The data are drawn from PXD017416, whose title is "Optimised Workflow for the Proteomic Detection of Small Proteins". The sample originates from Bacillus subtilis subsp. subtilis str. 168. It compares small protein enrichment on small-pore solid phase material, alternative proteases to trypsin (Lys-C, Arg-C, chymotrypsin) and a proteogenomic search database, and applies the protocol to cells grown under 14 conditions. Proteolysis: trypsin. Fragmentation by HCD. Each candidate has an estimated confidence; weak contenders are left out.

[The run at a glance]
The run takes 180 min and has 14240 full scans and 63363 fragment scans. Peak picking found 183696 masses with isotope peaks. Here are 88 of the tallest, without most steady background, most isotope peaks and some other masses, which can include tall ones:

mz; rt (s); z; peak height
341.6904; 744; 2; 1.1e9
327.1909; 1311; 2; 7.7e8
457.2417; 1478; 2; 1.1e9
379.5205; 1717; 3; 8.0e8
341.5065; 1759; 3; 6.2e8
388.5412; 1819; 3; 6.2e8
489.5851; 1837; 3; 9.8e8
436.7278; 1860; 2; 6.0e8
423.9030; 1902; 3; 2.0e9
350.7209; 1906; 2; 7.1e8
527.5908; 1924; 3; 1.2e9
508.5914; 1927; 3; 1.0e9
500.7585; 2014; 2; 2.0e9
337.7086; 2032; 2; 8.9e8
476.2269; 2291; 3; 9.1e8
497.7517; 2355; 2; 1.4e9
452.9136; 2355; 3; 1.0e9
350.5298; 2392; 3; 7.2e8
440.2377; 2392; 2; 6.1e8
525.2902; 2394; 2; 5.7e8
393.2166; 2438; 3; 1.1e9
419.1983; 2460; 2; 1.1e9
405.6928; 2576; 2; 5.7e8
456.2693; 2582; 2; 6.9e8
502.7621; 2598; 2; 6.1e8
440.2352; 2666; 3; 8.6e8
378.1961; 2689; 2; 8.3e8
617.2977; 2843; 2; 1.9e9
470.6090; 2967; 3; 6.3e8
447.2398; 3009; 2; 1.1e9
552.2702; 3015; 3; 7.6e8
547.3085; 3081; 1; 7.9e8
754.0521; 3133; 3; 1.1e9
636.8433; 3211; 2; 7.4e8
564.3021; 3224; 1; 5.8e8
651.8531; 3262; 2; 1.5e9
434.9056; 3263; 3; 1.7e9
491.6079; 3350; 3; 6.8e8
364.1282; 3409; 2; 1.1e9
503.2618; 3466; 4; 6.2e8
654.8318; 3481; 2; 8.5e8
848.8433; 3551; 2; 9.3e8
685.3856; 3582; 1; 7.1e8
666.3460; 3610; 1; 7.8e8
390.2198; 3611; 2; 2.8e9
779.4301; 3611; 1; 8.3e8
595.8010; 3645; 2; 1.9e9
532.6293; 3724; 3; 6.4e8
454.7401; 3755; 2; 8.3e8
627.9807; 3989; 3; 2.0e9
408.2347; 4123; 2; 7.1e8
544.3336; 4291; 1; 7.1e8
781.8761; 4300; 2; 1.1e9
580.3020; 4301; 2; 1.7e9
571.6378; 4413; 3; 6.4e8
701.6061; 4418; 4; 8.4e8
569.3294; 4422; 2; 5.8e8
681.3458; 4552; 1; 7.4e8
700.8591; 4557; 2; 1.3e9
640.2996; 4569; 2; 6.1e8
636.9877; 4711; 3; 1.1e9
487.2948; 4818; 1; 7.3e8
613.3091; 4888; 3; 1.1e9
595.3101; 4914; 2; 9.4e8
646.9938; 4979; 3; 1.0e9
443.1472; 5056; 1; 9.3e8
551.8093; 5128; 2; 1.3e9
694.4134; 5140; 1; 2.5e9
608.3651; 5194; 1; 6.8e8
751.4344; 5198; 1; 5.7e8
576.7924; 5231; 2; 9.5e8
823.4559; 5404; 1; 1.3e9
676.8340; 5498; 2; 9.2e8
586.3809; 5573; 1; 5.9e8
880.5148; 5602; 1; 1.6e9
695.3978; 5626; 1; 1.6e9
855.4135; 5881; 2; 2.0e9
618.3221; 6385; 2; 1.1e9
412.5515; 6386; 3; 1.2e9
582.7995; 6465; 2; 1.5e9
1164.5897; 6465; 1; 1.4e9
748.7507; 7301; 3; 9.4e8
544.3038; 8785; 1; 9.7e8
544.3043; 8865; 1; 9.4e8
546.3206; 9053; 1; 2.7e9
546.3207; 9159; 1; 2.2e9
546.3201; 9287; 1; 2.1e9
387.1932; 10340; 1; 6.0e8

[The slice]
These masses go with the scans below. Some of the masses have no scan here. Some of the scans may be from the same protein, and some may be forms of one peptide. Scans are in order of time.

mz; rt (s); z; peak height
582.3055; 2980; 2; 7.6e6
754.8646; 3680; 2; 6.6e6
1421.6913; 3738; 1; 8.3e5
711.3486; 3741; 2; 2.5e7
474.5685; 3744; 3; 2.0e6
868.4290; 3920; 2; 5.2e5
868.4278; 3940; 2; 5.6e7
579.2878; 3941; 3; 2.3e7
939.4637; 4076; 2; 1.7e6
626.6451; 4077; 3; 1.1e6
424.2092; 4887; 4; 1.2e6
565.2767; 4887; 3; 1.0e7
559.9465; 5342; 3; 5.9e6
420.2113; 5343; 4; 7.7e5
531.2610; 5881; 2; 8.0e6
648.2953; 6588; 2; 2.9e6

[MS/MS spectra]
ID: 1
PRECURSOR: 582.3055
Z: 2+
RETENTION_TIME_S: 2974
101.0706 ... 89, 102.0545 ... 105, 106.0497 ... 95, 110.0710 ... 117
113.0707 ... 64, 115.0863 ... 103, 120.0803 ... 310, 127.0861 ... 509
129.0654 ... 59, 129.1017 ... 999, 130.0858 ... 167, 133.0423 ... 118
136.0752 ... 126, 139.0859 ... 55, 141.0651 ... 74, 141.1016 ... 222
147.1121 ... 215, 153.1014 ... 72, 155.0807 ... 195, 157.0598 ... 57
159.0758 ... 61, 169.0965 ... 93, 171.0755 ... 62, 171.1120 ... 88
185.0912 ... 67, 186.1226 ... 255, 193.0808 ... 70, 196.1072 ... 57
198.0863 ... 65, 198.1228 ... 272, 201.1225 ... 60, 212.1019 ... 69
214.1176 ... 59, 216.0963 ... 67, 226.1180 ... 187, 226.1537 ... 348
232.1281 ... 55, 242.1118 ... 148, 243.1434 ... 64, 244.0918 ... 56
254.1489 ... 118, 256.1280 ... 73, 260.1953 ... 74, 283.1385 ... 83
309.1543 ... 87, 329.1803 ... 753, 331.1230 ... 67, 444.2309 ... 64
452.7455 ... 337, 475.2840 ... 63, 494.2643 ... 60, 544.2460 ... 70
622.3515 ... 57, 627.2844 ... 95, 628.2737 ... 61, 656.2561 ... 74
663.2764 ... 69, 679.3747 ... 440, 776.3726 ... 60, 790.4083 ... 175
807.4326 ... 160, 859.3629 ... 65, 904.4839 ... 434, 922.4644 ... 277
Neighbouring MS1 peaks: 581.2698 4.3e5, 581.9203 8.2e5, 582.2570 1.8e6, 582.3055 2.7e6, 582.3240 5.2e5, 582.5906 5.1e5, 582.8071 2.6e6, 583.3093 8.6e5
Labelled peaks: {"y1 +K": 147.1121, "y2 +L": 260.1953, "y4 +NT": 475.2840, "y5 +F": 622.3515, "y6 +G": 679.3747, "y7 +Q": 807.4326, "y8 +P": 904.4839, "y8++": 452.7455, "b2 +AS": 159.0758, "y1-H2O": 129.1017, "y1-NH3": 130.0858, "y7-NH3": 790.4083, "y8-NH3++": 444.2309, "y9-H2O++": 494.2643, "b2-H2O": 141.0651, "b3-H2O": 242.1118, "a3": 232.1281, "internal PQG": 283.1385, "internal NTL": 329.1803, "internal PQGFN": 544.2460, "Imm-Q": 101.0706, "Imm-F": 120.0803}
Best hit: ASTPQGFNTLK
Confidence: 99%
Close rivals: none close

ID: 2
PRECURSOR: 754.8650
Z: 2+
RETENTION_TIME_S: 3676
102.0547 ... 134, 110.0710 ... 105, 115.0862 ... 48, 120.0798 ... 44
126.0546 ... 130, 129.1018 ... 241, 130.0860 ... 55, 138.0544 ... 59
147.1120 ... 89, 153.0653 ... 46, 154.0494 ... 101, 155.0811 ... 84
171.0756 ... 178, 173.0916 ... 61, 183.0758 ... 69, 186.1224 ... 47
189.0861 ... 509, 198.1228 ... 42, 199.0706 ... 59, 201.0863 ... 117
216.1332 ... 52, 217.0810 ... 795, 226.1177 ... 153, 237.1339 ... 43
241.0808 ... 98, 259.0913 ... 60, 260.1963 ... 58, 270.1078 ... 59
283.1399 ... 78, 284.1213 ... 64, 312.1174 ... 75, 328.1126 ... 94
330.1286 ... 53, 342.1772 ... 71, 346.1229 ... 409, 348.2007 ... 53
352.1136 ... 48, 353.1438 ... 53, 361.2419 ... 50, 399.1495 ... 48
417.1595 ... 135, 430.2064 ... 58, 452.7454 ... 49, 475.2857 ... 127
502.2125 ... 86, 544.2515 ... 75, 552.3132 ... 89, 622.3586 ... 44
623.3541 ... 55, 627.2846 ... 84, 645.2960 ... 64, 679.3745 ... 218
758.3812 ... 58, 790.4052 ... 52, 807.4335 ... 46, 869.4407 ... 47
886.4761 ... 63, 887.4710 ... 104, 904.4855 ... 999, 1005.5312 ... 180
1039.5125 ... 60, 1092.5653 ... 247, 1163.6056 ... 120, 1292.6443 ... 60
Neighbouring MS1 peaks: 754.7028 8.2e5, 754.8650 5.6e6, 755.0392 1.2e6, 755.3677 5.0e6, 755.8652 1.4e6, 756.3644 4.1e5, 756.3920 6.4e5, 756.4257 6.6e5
Compared with scan 1, this peptide measures about 345.12 Da heavier. Recurring here: that scan's y1, y2, y4, y5, y6, y7, y8 and y8++.
Labelled peaks: {"y1 +K": 147.1120, "y2 +L": 260.1963, "y3 +T": 361.2419, "y4 +N": 475.2857, "y5 +F": 622.3586, "y6 +G": 679.3745, "y7 +Q": 807.4335, "y8 +P": 904.4855, "y8++": 452.7454, "y9 +T": 1005.5312, "y10 +S": 1092.5653, "y11 +A": 1163.6056, "y12 +E": 1292.6443, "b2 +SE": 217.0810, "b3 +E": 346.1229, "b4 +A": 417.1595, "y1-H2O": 129.1018, "y1-NH3": 130.0860, "y7-NH3": 790.4052, "y8-H2O": 886.4761, "b2-H2O": 199.0706, "b3-H2O": 328.1126, "b4-H2O": 399.1495, "a2": 189.0861, "internal EA-CO": 173.0916, "internal EA-H2O": 183.0758, "internal PQ-CO": 198.1228, "internal EA": 201.0863, "internal PQ": 226.1177, "internal EE-H2O": 241.0808, "internal EE": 259.0913, "internal PQG": 283.1399, "internal EEA-H2O": 312.1174, "internal EEA": 330.1286, "internal PQGF": 430.2064, "internal PQGFN": 544.2515, "internal PQGFNT": 645.2960, "Imm-E": 102.0547, "Imm-F": 120.0798}
Best hit: SEEASTPQGFNTLK
Confidence: 99%
Close rivals: none close

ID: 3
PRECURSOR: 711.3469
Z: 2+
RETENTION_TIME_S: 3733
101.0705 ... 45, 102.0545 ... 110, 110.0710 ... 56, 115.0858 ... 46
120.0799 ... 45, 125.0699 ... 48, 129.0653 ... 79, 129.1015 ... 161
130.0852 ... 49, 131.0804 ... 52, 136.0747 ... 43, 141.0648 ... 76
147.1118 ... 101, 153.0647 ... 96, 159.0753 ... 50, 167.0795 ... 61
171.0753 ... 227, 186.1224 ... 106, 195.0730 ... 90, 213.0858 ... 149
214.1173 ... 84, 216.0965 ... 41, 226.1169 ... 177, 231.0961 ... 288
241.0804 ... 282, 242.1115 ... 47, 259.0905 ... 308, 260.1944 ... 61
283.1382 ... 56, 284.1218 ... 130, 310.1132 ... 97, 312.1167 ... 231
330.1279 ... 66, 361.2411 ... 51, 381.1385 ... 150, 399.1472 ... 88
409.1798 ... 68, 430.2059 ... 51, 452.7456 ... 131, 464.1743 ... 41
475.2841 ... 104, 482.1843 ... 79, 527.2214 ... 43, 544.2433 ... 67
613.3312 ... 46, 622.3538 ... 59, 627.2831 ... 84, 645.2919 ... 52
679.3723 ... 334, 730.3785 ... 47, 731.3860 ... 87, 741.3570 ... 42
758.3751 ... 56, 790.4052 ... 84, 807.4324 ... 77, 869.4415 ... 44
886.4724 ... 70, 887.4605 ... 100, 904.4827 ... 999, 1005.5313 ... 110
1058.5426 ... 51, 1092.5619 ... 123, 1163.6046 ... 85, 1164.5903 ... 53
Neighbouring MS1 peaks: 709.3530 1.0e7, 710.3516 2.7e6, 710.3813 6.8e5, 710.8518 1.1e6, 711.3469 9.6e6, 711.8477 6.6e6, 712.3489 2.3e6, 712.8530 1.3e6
Relative to scan 2, the neutral mass is about 87.04 Da lighter. The peaks in common include scan 2's y5, y6, y7, y8, y8++, y9, y10 and y11. Shifted by that mass: scan 2's b3 to 259.0905 (b2 here), b4 to 330.1279 (b3 here).
Labelled peaks: {"y1 +K": 147.1118, "y2 +L": 260.1944, "y3 +T": 361.2411, "y4 +N": 475.2841, "y5 +F": 622.3538, "y6 +G": 679.3723, "y7 +Q": 807.4324, "y8 +P": 904.4827, "y8++": 452.7456, "y9 +T": 1005.5313, "y10 +S": 1092.5619, "y11 +A": 1163.6046, "b2 +EE": 259.0905, "b3 +A": 330.1279, "y1-H2O": 129.1015, "y1-NH3": 130.0852, "y7-NH3": 790.4052, "y8-H2O": 886.4724, "y8-NH3": 887.4605, "b2-H2O": 241.0804, "b3-H2O": 312.1167, "b4-H2O": 399.1472, "a1": 102.0545, "a2": 231.0961, "internal AS-CO": 131.0804, "internal AS-H2O": 141.0648, "internal AS": 159.0753, "internal NT": 216.0965, "internal PQ": 226.1169, "internal PQG": 283.1382, "internal PQGF": 430.2059, "internal PQGFNT": 645.2919, "Imm-Q": 101.0705, "Imm-F": 120.0799}
Best hit: EEASTPQGFNTLK
Confidence: 99%
Close rivals: none close

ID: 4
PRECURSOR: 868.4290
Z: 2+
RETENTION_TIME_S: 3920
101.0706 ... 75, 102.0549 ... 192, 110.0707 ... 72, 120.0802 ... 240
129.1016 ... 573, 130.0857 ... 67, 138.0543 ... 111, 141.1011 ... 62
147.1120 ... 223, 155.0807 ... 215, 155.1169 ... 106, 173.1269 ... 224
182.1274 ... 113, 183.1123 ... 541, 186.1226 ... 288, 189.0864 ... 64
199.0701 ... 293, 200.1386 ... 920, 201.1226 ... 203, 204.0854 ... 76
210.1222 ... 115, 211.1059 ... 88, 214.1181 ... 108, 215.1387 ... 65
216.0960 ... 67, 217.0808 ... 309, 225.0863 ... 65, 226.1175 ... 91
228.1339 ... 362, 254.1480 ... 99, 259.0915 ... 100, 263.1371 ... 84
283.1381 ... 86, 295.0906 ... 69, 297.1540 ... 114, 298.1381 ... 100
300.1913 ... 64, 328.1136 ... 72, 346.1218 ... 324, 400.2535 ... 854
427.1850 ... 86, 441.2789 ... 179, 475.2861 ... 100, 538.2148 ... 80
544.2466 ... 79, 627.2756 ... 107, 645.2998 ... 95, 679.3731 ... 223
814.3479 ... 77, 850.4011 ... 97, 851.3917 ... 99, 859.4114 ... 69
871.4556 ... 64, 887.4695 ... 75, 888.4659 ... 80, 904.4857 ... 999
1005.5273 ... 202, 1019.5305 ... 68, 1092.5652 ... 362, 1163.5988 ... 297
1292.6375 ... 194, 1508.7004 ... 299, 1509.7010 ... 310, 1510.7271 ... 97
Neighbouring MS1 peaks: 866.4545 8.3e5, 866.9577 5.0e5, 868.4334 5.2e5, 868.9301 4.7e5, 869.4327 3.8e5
Relative to scan 2, the neutral mass is about 227.13 Da heavier. Recurring here: scan 2's y1, y4, y6, y8, y9, y10, y11 and y12.
Labelled peaks: {"y1 +K": 147.1120, "y4 +NTL": 475.2861, "y6 +GF": 679.3731, "y8 +PQ": 904.4857, "y9 +T": 1005.5273, "y10 +S": 1092.5652, "y11 +A": 1163.5988, "y12 +E": 1292.6375, "y14 +SE": 1508.7004, "b2 +QV": 228.1339, "y1-H2O": 129.1016, "y1-NH3": 130.0857, "y8-NH3": 887.4695, "b2-H2O": 210.1222, "b2-NH3": 211.1059, "b3-H2O": 297.1540, "b3-NH3": 298.1381, "b4-NH3": 427.1850, "b8-H2O": 814.3479, "a1": 101.0706, "a2": 200.1386, "p-H2O++": 859.4114, "internal ST": 189.0864, "internal SE-H2O": 199.0701, "internal TL": 215.1387, "internal NT": 216.0960, "internal SE": 217.0808, "internal PQ": 226.1175, "internal EE": 259.0915, "internal PQG": 283.1381, "internal SEE-H2O": 328.1136, "internal SEE": 346.1218, "internal PQGFN": 544.2466, "internal PQGFNT": 645.2998, "Imm-E": 102.0549, "Imm-F": 120.0802, "y8-NH3 iso1": 888.4659, "y14 iso1": 1509.7010}
Best hit: QVSEEASTPQGFNTLK
Confidence: 99%
Close rivals: none close

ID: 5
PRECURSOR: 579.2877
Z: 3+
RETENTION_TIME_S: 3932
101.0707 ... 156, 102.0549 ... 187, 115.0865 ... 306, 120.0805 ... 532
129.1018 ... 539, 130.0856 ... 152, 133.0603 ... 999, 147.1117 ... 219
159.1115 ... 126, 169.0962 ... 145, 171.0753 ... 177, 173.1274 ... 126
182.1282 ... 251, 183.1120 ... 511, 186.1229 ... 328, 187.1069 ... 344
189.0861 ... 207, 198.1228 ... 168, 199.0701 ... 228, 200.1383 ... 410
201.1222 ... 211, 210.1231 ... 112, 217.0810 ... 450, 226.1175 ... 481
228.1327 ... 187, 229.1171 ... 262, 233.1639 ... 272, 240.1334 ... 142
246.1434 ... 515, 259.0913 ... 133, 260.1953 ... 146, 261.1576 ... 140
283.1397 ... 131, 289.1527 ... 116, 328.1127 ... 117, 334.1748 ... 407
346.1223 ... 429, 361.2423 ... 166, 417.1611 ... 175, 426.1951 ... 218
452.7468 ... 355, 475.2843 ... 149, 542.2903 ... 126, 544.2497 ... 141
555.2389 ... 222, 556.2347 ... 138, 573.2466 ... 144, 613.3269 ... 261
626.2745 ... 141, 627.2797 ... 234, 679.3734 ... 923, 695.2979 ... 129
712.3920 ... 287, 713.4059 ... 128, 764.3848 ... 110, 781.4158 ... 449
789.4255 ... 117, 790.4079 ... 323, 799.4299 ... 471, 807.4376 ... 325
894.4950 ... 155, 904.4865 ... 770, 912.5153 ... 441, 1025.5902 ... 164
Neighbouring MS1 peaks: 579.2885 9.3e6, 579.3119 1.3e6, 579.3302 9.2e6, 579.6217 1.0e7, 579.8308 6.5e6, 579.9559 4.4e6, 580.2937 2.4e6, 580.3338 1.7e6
The same neutral mass as scan 4, in a different charge state and at about the same time. Recurring here: scan 4's b2, y1, y4, y6 and y8.
Labelled peaks: {"y1 +K": 147.1117, "y2 +L": 260.1953, "y3 +T": 361.2423, "y4 +N": 475.2843, "y6 +GF": 679.3734, "y7 +Q": 807.4376, "y8 +P": 904.4865, "y8++": 452.7468, "b2 +QV": 228.1327, "b5 +SEE": 573.2466, "y1-H2O": 129.1018, "y1-NH3": 130.0856, "y7-H2O": 789.4255, "y7-NH3": 790.4079, "b2-H2O": 210.1231, "b4-H2O": 426.1951, "b5-H2O": 555.2389, "b6-H2O": 626.2745, "a1": 101.0707, "a2": 200.1383, "internal PQG": 283.1397, "internal SEE-H2O": 328.1127, "internal SEE": 346.1223, "internal SEEA": 417.1611, "internal PQGFN": 544.2497, "Imm-E": 102.0549, "Imm-F": 120.0805}
Best hit: QVSEEASTPQGFNTLK
Confidence: 99%
Close rivals: none close

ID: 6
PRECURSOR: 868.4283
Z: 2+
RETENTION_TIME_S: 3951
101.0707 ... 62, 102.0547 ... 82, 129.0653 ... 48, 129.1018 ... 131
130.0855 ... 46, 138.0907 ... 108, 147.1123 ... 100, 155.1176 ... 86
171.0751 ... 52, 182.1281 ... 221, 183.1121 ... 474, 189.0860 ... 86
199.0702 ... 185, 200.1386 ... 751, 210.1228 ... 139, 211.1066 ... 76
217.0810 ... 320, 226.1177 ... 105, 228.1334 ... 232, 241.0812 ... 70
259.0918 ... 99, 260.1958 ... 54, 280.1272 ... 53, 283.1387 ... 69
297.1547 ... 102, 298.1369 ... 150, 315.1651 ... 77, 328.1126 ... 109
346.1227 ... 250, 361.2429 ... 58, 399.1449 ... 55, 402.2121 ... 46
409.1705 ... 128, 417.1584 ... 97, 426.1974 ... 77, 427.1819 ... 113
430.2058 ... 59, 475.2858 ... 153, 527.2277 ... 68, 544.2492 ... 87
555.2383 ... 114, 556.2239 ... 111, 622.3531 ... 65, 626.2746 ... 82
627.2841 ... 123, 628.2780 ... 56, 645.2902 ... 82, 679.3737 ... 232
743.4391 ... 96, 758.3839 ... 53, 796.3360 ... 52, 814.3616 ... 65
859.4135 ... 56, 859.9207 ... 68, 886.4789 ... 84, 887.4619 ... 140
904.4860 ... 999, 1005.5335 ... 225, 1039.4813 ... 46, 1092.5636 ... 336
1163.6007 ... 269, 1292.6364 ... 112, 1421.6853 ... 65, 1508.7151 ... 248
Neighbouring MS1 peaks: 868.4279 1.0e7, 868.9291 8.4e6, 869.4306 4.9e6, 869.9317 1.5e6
The same neutral mass as scan 5, in a different charge state and at about the same time. The peaks in common include scan 5's b2, y1, y2, y3, y4, y6 and y8.
Labelled peaks: {"y1 +K": 147.1123, "y2 +L": 260.1958, "y3 +T": 361.2429, "y4 +N": 475.2858, "y5 +F": 622.3531, "y6 +G": 679.3737, "y8 +PQ": 904.4860, "y9 +T": 1005.5335, "y10 +S": 1092.5636, "y11 +A": 1163.6007, "y12 +E": 1292.6364, "y13 +E": 1421.6853, "y14 +S": 1508.7151, "b2 +QV": 228.1334, "b3 +S": 315.1651, "y1-H2O": 129.1018, "y1-NH3": 130.0855, "y8-H2O": 886.4789, "y8-NH3": 887.4619, "b2-H2O": 210.1228, "b2-NH3": 211.1066, "b3-H2O": 297.1547, "b3-NH3": 298.1369, "b4-H2O": 426.1974, "b4-NH3": 427.1819, "b5-H2O": 555.2383, "b5-NH3": 556.2239, "b6-H2O": 626.2746, "b8-H2O": 814.3616, "a1": 101.0707, "a2": 200.1386, "p-H2O++": 859.4135, "internal ST-H2O": 171.0751, "internal ST": 189.0860, "internal SE-H2O": 199.0702, "internal SE": 217.0810, "internal PQ": 226.1177, "internal EE-H2O": 241.0812, "internal EE": 259.0918, "internal PQG": 283.1387, "internal SEE-H2O": 328.1126, "internal SEE": 346.1227, "internal SEEA": 417.1584, "internal PQGF": 430.2058, "internal PQGFN": 544.2492, "Imm-E": 102.0547, "p-H2O++ iso1": 859.9207}
Best hit: QVSEEASTPQGFNTLK
Confidence: 99%
Close rivals: none close

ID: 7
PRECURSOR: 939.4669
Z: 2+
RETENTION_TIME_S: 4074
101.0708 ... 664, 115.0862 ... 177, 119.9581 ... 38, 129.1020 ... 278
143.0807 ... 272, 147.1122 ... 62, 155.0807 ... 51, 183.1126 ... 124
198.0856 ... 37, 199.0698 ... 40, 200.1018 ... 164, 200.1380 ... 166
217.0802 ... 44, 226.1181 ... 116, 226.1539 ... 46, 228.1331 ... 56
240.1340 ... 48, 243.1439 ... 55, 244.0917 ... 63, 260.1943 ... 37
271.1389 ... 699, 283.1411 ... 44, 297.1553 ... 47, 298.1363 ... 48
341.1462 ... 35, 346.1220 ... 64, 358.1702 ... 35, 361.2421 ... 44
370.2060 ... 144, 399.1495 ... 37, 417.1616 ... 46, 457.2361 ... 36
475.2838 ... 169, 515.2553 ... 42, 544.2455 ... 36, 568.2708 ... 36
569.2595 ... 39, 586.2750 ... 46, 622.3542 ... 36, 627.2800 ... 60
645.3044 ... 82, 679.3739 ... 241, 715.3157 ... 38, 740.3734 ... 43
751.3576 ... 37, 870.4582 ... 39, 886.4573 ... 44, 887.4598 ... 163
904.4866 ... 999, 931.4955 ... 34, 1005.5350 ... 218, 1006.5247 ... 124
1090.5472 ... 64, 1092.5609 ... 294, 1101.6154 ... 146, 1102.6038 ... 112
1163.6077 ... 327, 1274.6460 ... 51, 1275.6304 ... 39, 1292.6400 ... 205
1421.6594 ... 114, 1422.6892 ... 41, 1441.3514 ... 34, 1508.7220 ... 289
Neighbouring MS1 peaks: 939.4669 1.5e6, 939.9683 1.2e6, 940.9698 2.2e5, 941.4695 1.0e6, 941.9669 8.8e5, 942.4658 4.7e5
Compared with scan 4, the neutral mass is about 142.08 Da heavier. Shared peaks include that scan's y4, y6, y8, y9, y10, y11, y12 and y14. Moved by the same mass: scan 4's b2 to 370.2060 (b4 here).
Labelled peaks: {"y1 +K": 147.1122, "y2 +L": 260.1943, "y3 +T": 361.2421, "y4 +N": 475.2838, "y5 +F": 622.3542, "y6 +G": 679.3739, "y8 +PQ": 904.4866, "y9 +T": 1005.5350, "y10 +S": 1092.5609, "y11 +A": 1163.6077, "y12 +E": 1292.6400, "y13 +E": 1421.6594, "y14 +S": 1508.7220, "b2 +AA": 143.0807, "b3 +Q": 271.1389, "b4 +V": 370.2060, "b5 +S": 457.2361, "b6 +E": 586.2750, "b7 +E": 715.3157, "y1-H2O": 129.1020, "y8-NH3": 887.4598, "y12-H2O": 1274.6460, "y12-NH3": 1275.6304, "b6-H2O": 568.2708, "b6-NH3": 569.2595, "a2": 115.0862, "a3": 243.1439, "internal SE-H2O": 199.0698, "internal AQ": 200.1018, "internal QV-CO": 200.1380, "internal SE": 217.0802, "internal PQ": 226.1181, "internal QV": 228.1331, "internal PQG": 283.1411, "internal SEE": 346.1220, "internal SEEA": 417.1616, "internal PQGFN": 544.2455, "Imm-Q": 101.0708}
Best hit: AAQVSEEASTPQGFNTLK
Confidence: 99%
Close rivals: none close

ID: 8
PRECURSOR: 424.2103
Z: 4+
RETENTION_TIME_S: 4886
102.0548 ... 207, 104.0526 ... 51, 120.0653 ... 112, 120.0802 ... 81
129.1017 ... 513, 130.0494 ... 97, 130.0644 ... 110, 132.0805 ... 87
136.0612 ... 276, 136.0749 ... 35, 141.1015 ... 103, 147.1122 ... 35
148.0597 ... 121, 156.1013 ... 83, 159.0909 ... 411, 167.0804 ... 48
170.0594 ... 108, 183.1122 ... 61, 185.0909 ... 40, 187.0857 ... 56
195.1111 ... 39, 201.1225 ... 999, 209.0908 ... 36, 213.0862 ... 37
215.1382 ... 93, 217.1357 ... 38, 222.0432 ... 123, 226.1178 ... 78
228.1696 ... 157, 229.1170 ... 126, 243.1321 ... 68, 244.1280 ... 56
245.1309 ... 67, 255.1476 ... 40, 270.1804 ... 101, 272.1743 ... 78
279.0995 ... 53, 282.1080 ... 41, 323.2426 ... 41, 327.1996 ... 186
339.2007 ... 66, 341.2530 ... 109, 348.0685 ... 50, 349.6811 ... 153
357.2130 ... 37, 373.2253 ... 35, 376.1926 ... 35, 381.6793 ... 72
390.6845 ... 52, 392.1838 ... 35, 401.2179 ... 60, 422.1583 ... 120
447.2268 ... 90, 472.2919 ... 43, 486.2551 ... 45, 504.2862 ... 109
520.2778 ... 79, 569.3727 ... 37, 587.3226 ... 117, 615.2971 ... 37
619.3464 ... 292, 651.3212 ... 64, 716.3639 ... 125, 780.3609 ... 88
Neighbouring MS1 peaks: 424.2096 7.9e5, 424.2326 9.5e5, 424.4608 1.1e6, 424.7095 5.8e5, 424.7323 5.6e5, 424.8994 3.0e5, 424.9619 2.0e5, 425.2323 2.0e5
Labelled peaks: {"y1 +K": 147.1122, "y4 +SNR": 504.2862, "y5 +M(+15.99)": 651.3212, "y6 +E": 780.3609, "y6++": 390.6845, "y7++ +I": 447.2268, "b2 +DK": 244.1280, "b3 +L": 357.2130, "b4 +E": 486.2551, "b5 +E": 615.2971, "y1-H2O": 129.1017, "y5-CH4SO": 587.3226, "y6-CH4SO": 716.3639, "y6-H2O++": 381.6793, "b2-H2O": 226.1178, "b3-H2O": 339.2007, "b6-H2O++": 392.1838, "Imm-E": 102.0548, "Imm-M": 104.0526, "Imm-W": 159.0909}
Best hit: DKLEEWIEM(+15.99)SNRK
Confidence: 99%
Close rivals: none close

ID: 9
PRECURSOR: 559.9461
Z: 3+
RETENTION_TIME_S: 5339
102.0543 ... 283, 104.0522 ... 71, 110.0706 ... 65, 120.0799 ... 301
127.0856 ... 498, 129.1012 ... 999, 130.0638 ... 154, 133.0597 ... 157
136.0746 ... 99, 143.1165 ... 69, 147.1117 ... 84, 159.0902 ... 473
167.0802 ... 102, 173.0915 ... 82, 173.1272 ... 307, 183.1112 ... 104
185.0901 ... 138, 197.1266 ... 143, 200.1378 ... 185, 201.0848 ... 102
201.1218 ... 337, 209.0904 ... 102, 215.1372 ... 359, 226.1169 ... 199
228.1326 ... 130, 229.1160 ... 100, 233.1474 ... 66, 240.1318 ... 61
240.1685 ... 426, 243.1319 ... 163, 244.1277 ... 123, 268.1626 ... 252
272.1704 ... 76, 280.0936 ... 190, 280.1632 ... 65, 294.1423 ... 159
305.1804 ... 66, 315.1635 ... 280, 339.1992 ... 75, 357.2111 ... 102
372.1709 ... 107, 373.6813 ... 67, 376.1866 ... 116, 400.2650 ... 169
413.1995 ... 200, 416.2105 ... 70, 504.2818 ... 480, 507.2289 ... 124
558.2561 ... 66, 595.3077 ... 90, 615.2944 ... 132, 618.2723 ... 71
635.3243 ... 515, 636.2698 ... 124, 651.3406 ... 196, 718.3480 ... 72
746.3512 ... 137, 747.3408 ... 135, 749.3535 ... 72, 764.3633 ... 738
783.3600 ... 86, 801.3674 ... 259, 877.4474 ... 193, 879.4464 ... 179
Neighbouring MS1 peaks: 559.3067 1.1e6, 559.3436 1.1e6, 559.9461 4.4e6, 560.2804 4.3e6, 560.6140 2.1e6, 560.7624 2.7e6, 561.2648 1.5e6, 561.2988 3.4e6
Relative to scan 8, the neutral mass is about 16.00 Da lighter. The peaks in common include scan 8's b2, b3, b5, y1 and y4. Moved by the same mass: that scan's y5 to 635.3243, y6 to 764.3633.
Labelled peaks: {"y1 +K": 147.1117, "y4 +SNR": 504.2818, "y5 +M": 635.3243, "y6 +E": 764.3633, "y7 +I": 877.4474, "b2 +DK": 244.1277, "b3 +L": 357.2111, "b5 +EE": 615.2944, "b6 +W": 801.3674, "y1-H2O": 129.1012, "y6-H2O": 746.3512, "y6-NH3": 747.3408, "y6-H2O++": 373.6813, "b2-H2O": 226.1169, "b3-H2O": 339.1992, "b6-H2O": 783.3600, "internal LEE": 372.1709, "Imm-E": 102.0543, "Imm-M": 104.0522, "Imm-W": 159.0902}
Best hit: DKLEEWIEMSNRK
Confidence: 99%
Close rivals: none close

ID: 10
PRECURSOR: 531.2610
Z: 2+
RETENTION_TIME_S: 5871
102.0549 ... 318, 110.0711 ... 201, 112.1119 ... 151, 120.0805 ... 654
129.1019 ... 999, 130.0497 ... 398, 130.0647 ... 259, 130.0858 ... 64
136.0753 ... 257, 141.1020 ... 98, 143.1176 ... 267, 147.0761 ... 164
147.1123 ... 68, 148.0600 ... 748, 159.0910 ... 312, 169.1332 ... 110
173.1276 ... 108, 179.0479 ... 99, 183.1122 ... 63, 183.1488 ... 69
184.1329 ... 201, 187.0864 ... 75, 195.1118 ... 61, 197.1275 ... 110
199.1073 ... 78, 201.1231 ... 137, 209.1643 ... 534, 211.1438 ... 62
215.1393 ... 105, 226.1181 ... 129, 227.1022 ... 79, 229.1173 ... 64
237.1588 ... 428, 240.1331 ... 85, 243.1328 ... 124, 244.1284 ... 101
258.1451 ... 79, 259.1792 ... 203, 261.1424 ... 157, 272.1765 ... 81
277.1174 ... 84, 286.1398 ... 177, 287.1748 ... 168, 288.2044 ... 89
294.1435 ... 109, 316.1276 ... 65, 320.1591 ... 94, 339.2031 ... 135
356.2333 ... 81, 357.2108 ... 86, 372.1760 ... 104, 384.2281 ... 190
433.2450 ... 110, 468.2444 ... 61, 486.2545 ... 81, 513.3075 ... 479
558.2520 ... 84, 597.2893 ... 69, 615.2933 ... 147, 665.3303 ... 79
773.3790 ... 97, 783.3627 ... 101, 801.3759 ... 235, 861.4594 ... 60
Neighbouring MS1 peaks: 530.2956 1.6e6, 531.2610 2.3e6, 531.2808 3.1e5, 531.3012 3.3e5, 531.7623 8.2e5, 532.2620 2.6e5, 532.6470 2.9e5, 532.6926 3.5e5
Compared with scan 9, this peptide measures about 616.31 Da lighter. Recurring here: that scan's b2, b3, b5 and b6. Shifted by that mass: that scan's y6 to 148.0600 (y1 here), y7 to 261.1424 (y2 here).
Labelled peaks: {"y1 +E": 148.0600, "y2 +I": 261.1424, "b2 +DK": 244.1284, "b3 +L": 357.2108, "b4 +E": 486.2545, "b5 +E": 615.2933, "b6 +W": 801.3759, "y1-H2O": 130.0497, "y2-H2O": 243.1328, "y4-H2O": 558.2520, "b2-H2O": 226.1181, "b2-NH3": 227.1022, "b3-H2O": 339.2031, "b4-H2O": 468.2444, "b5-H2O": 597.2893, "b6-H2O": 783.3627, "a6": 773.3790, "internal LEE": 372.1760, "Imm-E": 102.0549, "Imm-W": 159.0910}
Best hit: DKLEEWIE
Confidence: 99%
Close rivals: none close

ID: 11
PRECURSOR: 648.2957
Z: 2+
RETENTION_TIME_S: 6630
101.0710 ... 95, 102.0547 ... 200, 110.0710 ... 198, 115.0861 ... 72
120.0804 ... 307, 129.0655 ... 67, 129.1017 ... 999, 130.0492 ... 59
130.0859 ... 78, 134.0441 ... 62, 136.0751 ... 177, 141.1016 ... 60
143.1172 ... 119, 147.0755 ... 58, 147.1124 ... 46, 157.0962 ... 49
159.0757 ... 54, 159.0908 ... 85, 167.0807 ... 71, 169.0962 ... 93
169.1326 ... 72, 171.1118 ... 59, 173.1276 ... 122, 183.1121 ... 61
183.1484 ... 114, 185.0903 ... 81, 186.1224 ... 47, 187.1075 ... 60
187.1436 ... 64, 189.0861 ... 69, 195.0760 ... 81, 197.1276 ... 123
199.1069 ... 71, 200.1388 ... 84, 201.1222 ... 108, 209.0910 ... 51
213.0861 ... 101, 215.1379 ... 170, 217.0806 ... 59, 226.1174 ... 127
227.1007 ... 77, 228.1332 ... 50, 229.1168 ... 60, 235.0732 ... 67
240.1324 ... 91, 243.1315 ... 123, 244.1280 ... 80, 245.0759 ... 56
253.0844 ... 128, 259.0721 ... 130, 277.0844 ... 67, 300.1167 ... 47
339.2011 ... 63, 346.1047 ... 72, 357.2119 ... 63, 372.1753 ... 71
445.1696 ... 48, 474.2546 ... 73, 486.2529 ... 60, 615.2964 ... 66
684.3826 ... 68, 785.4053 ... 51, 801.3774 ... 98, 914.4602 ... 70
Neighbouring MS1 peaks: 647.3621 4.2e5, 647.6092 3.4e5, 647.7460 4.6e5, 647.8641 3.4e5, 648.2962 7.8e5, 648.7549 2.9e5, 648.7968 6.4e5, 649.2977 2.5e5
Against scan 8, the neutral mass is about 398.24 Da lighter. Shared peaks include scan 8's b2, b3, b4 and b5. Shifted by that mass: that scan's y5 to 253.0844 (y2 here).
Labelled peaks: {"y2 +M(+15.99)S": 253.0844, "b2 +DK": 244.1280, "b3 +L": 357.2119, "b4 +E": 486.2529, "b5 +E": 615.2964, "b6 +W": 801.3774, "b7 +I": 914.4602, "y2-CH4SO": 189.0861, "y2-H2O": 235.0732, "b2-H2O": 226.1174, "b2-NH3": 227.1007, "b3-H2O": 339.2011, "Imm-E": 102.0547, "Imm-W": 159.0908}
Best hit: DKLEEWIEM(+15.99)S
Confidence: 99%
Close rivals: none close

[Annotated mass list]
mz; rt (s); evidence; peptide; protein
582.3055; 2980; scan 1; ASTPQGFNTLK; yugI
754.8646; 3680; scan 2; SEEASTPQGFNTLK; yugI
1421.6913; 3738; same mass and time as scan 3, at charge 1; EEASTPQGFNTLK; yugI
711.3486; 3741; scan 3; EEASTPQGFNTLK; yugI
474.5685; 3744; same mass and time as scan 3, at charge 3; EEASTPQGFNTLK; yugI
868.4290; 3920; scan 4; QVSEEASTPQGFNTLK; yugI
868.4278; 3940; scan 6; QVSEEASTPQGFNTLK; yugI
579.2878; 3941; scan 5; QVSEEASTPQGFNTLK; yugI
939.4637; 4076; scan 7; AAQVSEEASTPQGFNTLK; yugI
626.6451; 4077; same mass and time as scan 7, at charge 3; AAQVSEEASTPQGFNTLK; yugI
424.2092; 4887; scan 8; DKLEEWIEM(+15.99)SNRK; yugI
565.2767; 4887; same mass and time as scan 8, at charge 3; DKLEEWIEM(+15.99)SNRK; yugI
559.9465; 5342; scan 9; DKLEEWIEMSNRK; yugI
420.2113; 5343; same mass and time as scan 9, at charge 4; DKLEEWIEMSNRK; yugI
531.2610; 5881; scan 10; DKLEEWIE; yugI
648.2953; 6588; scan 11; DKLEEWIEM(+15.99)S; yugI

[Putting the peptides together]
- Scans 1, 2, 3, 4, 5, 6, 7, 8, 9, 10 and 11: 8 peptides of General stress protein 13 (yugI, P80870). These scans cover residues 95-125 of its 130 residues.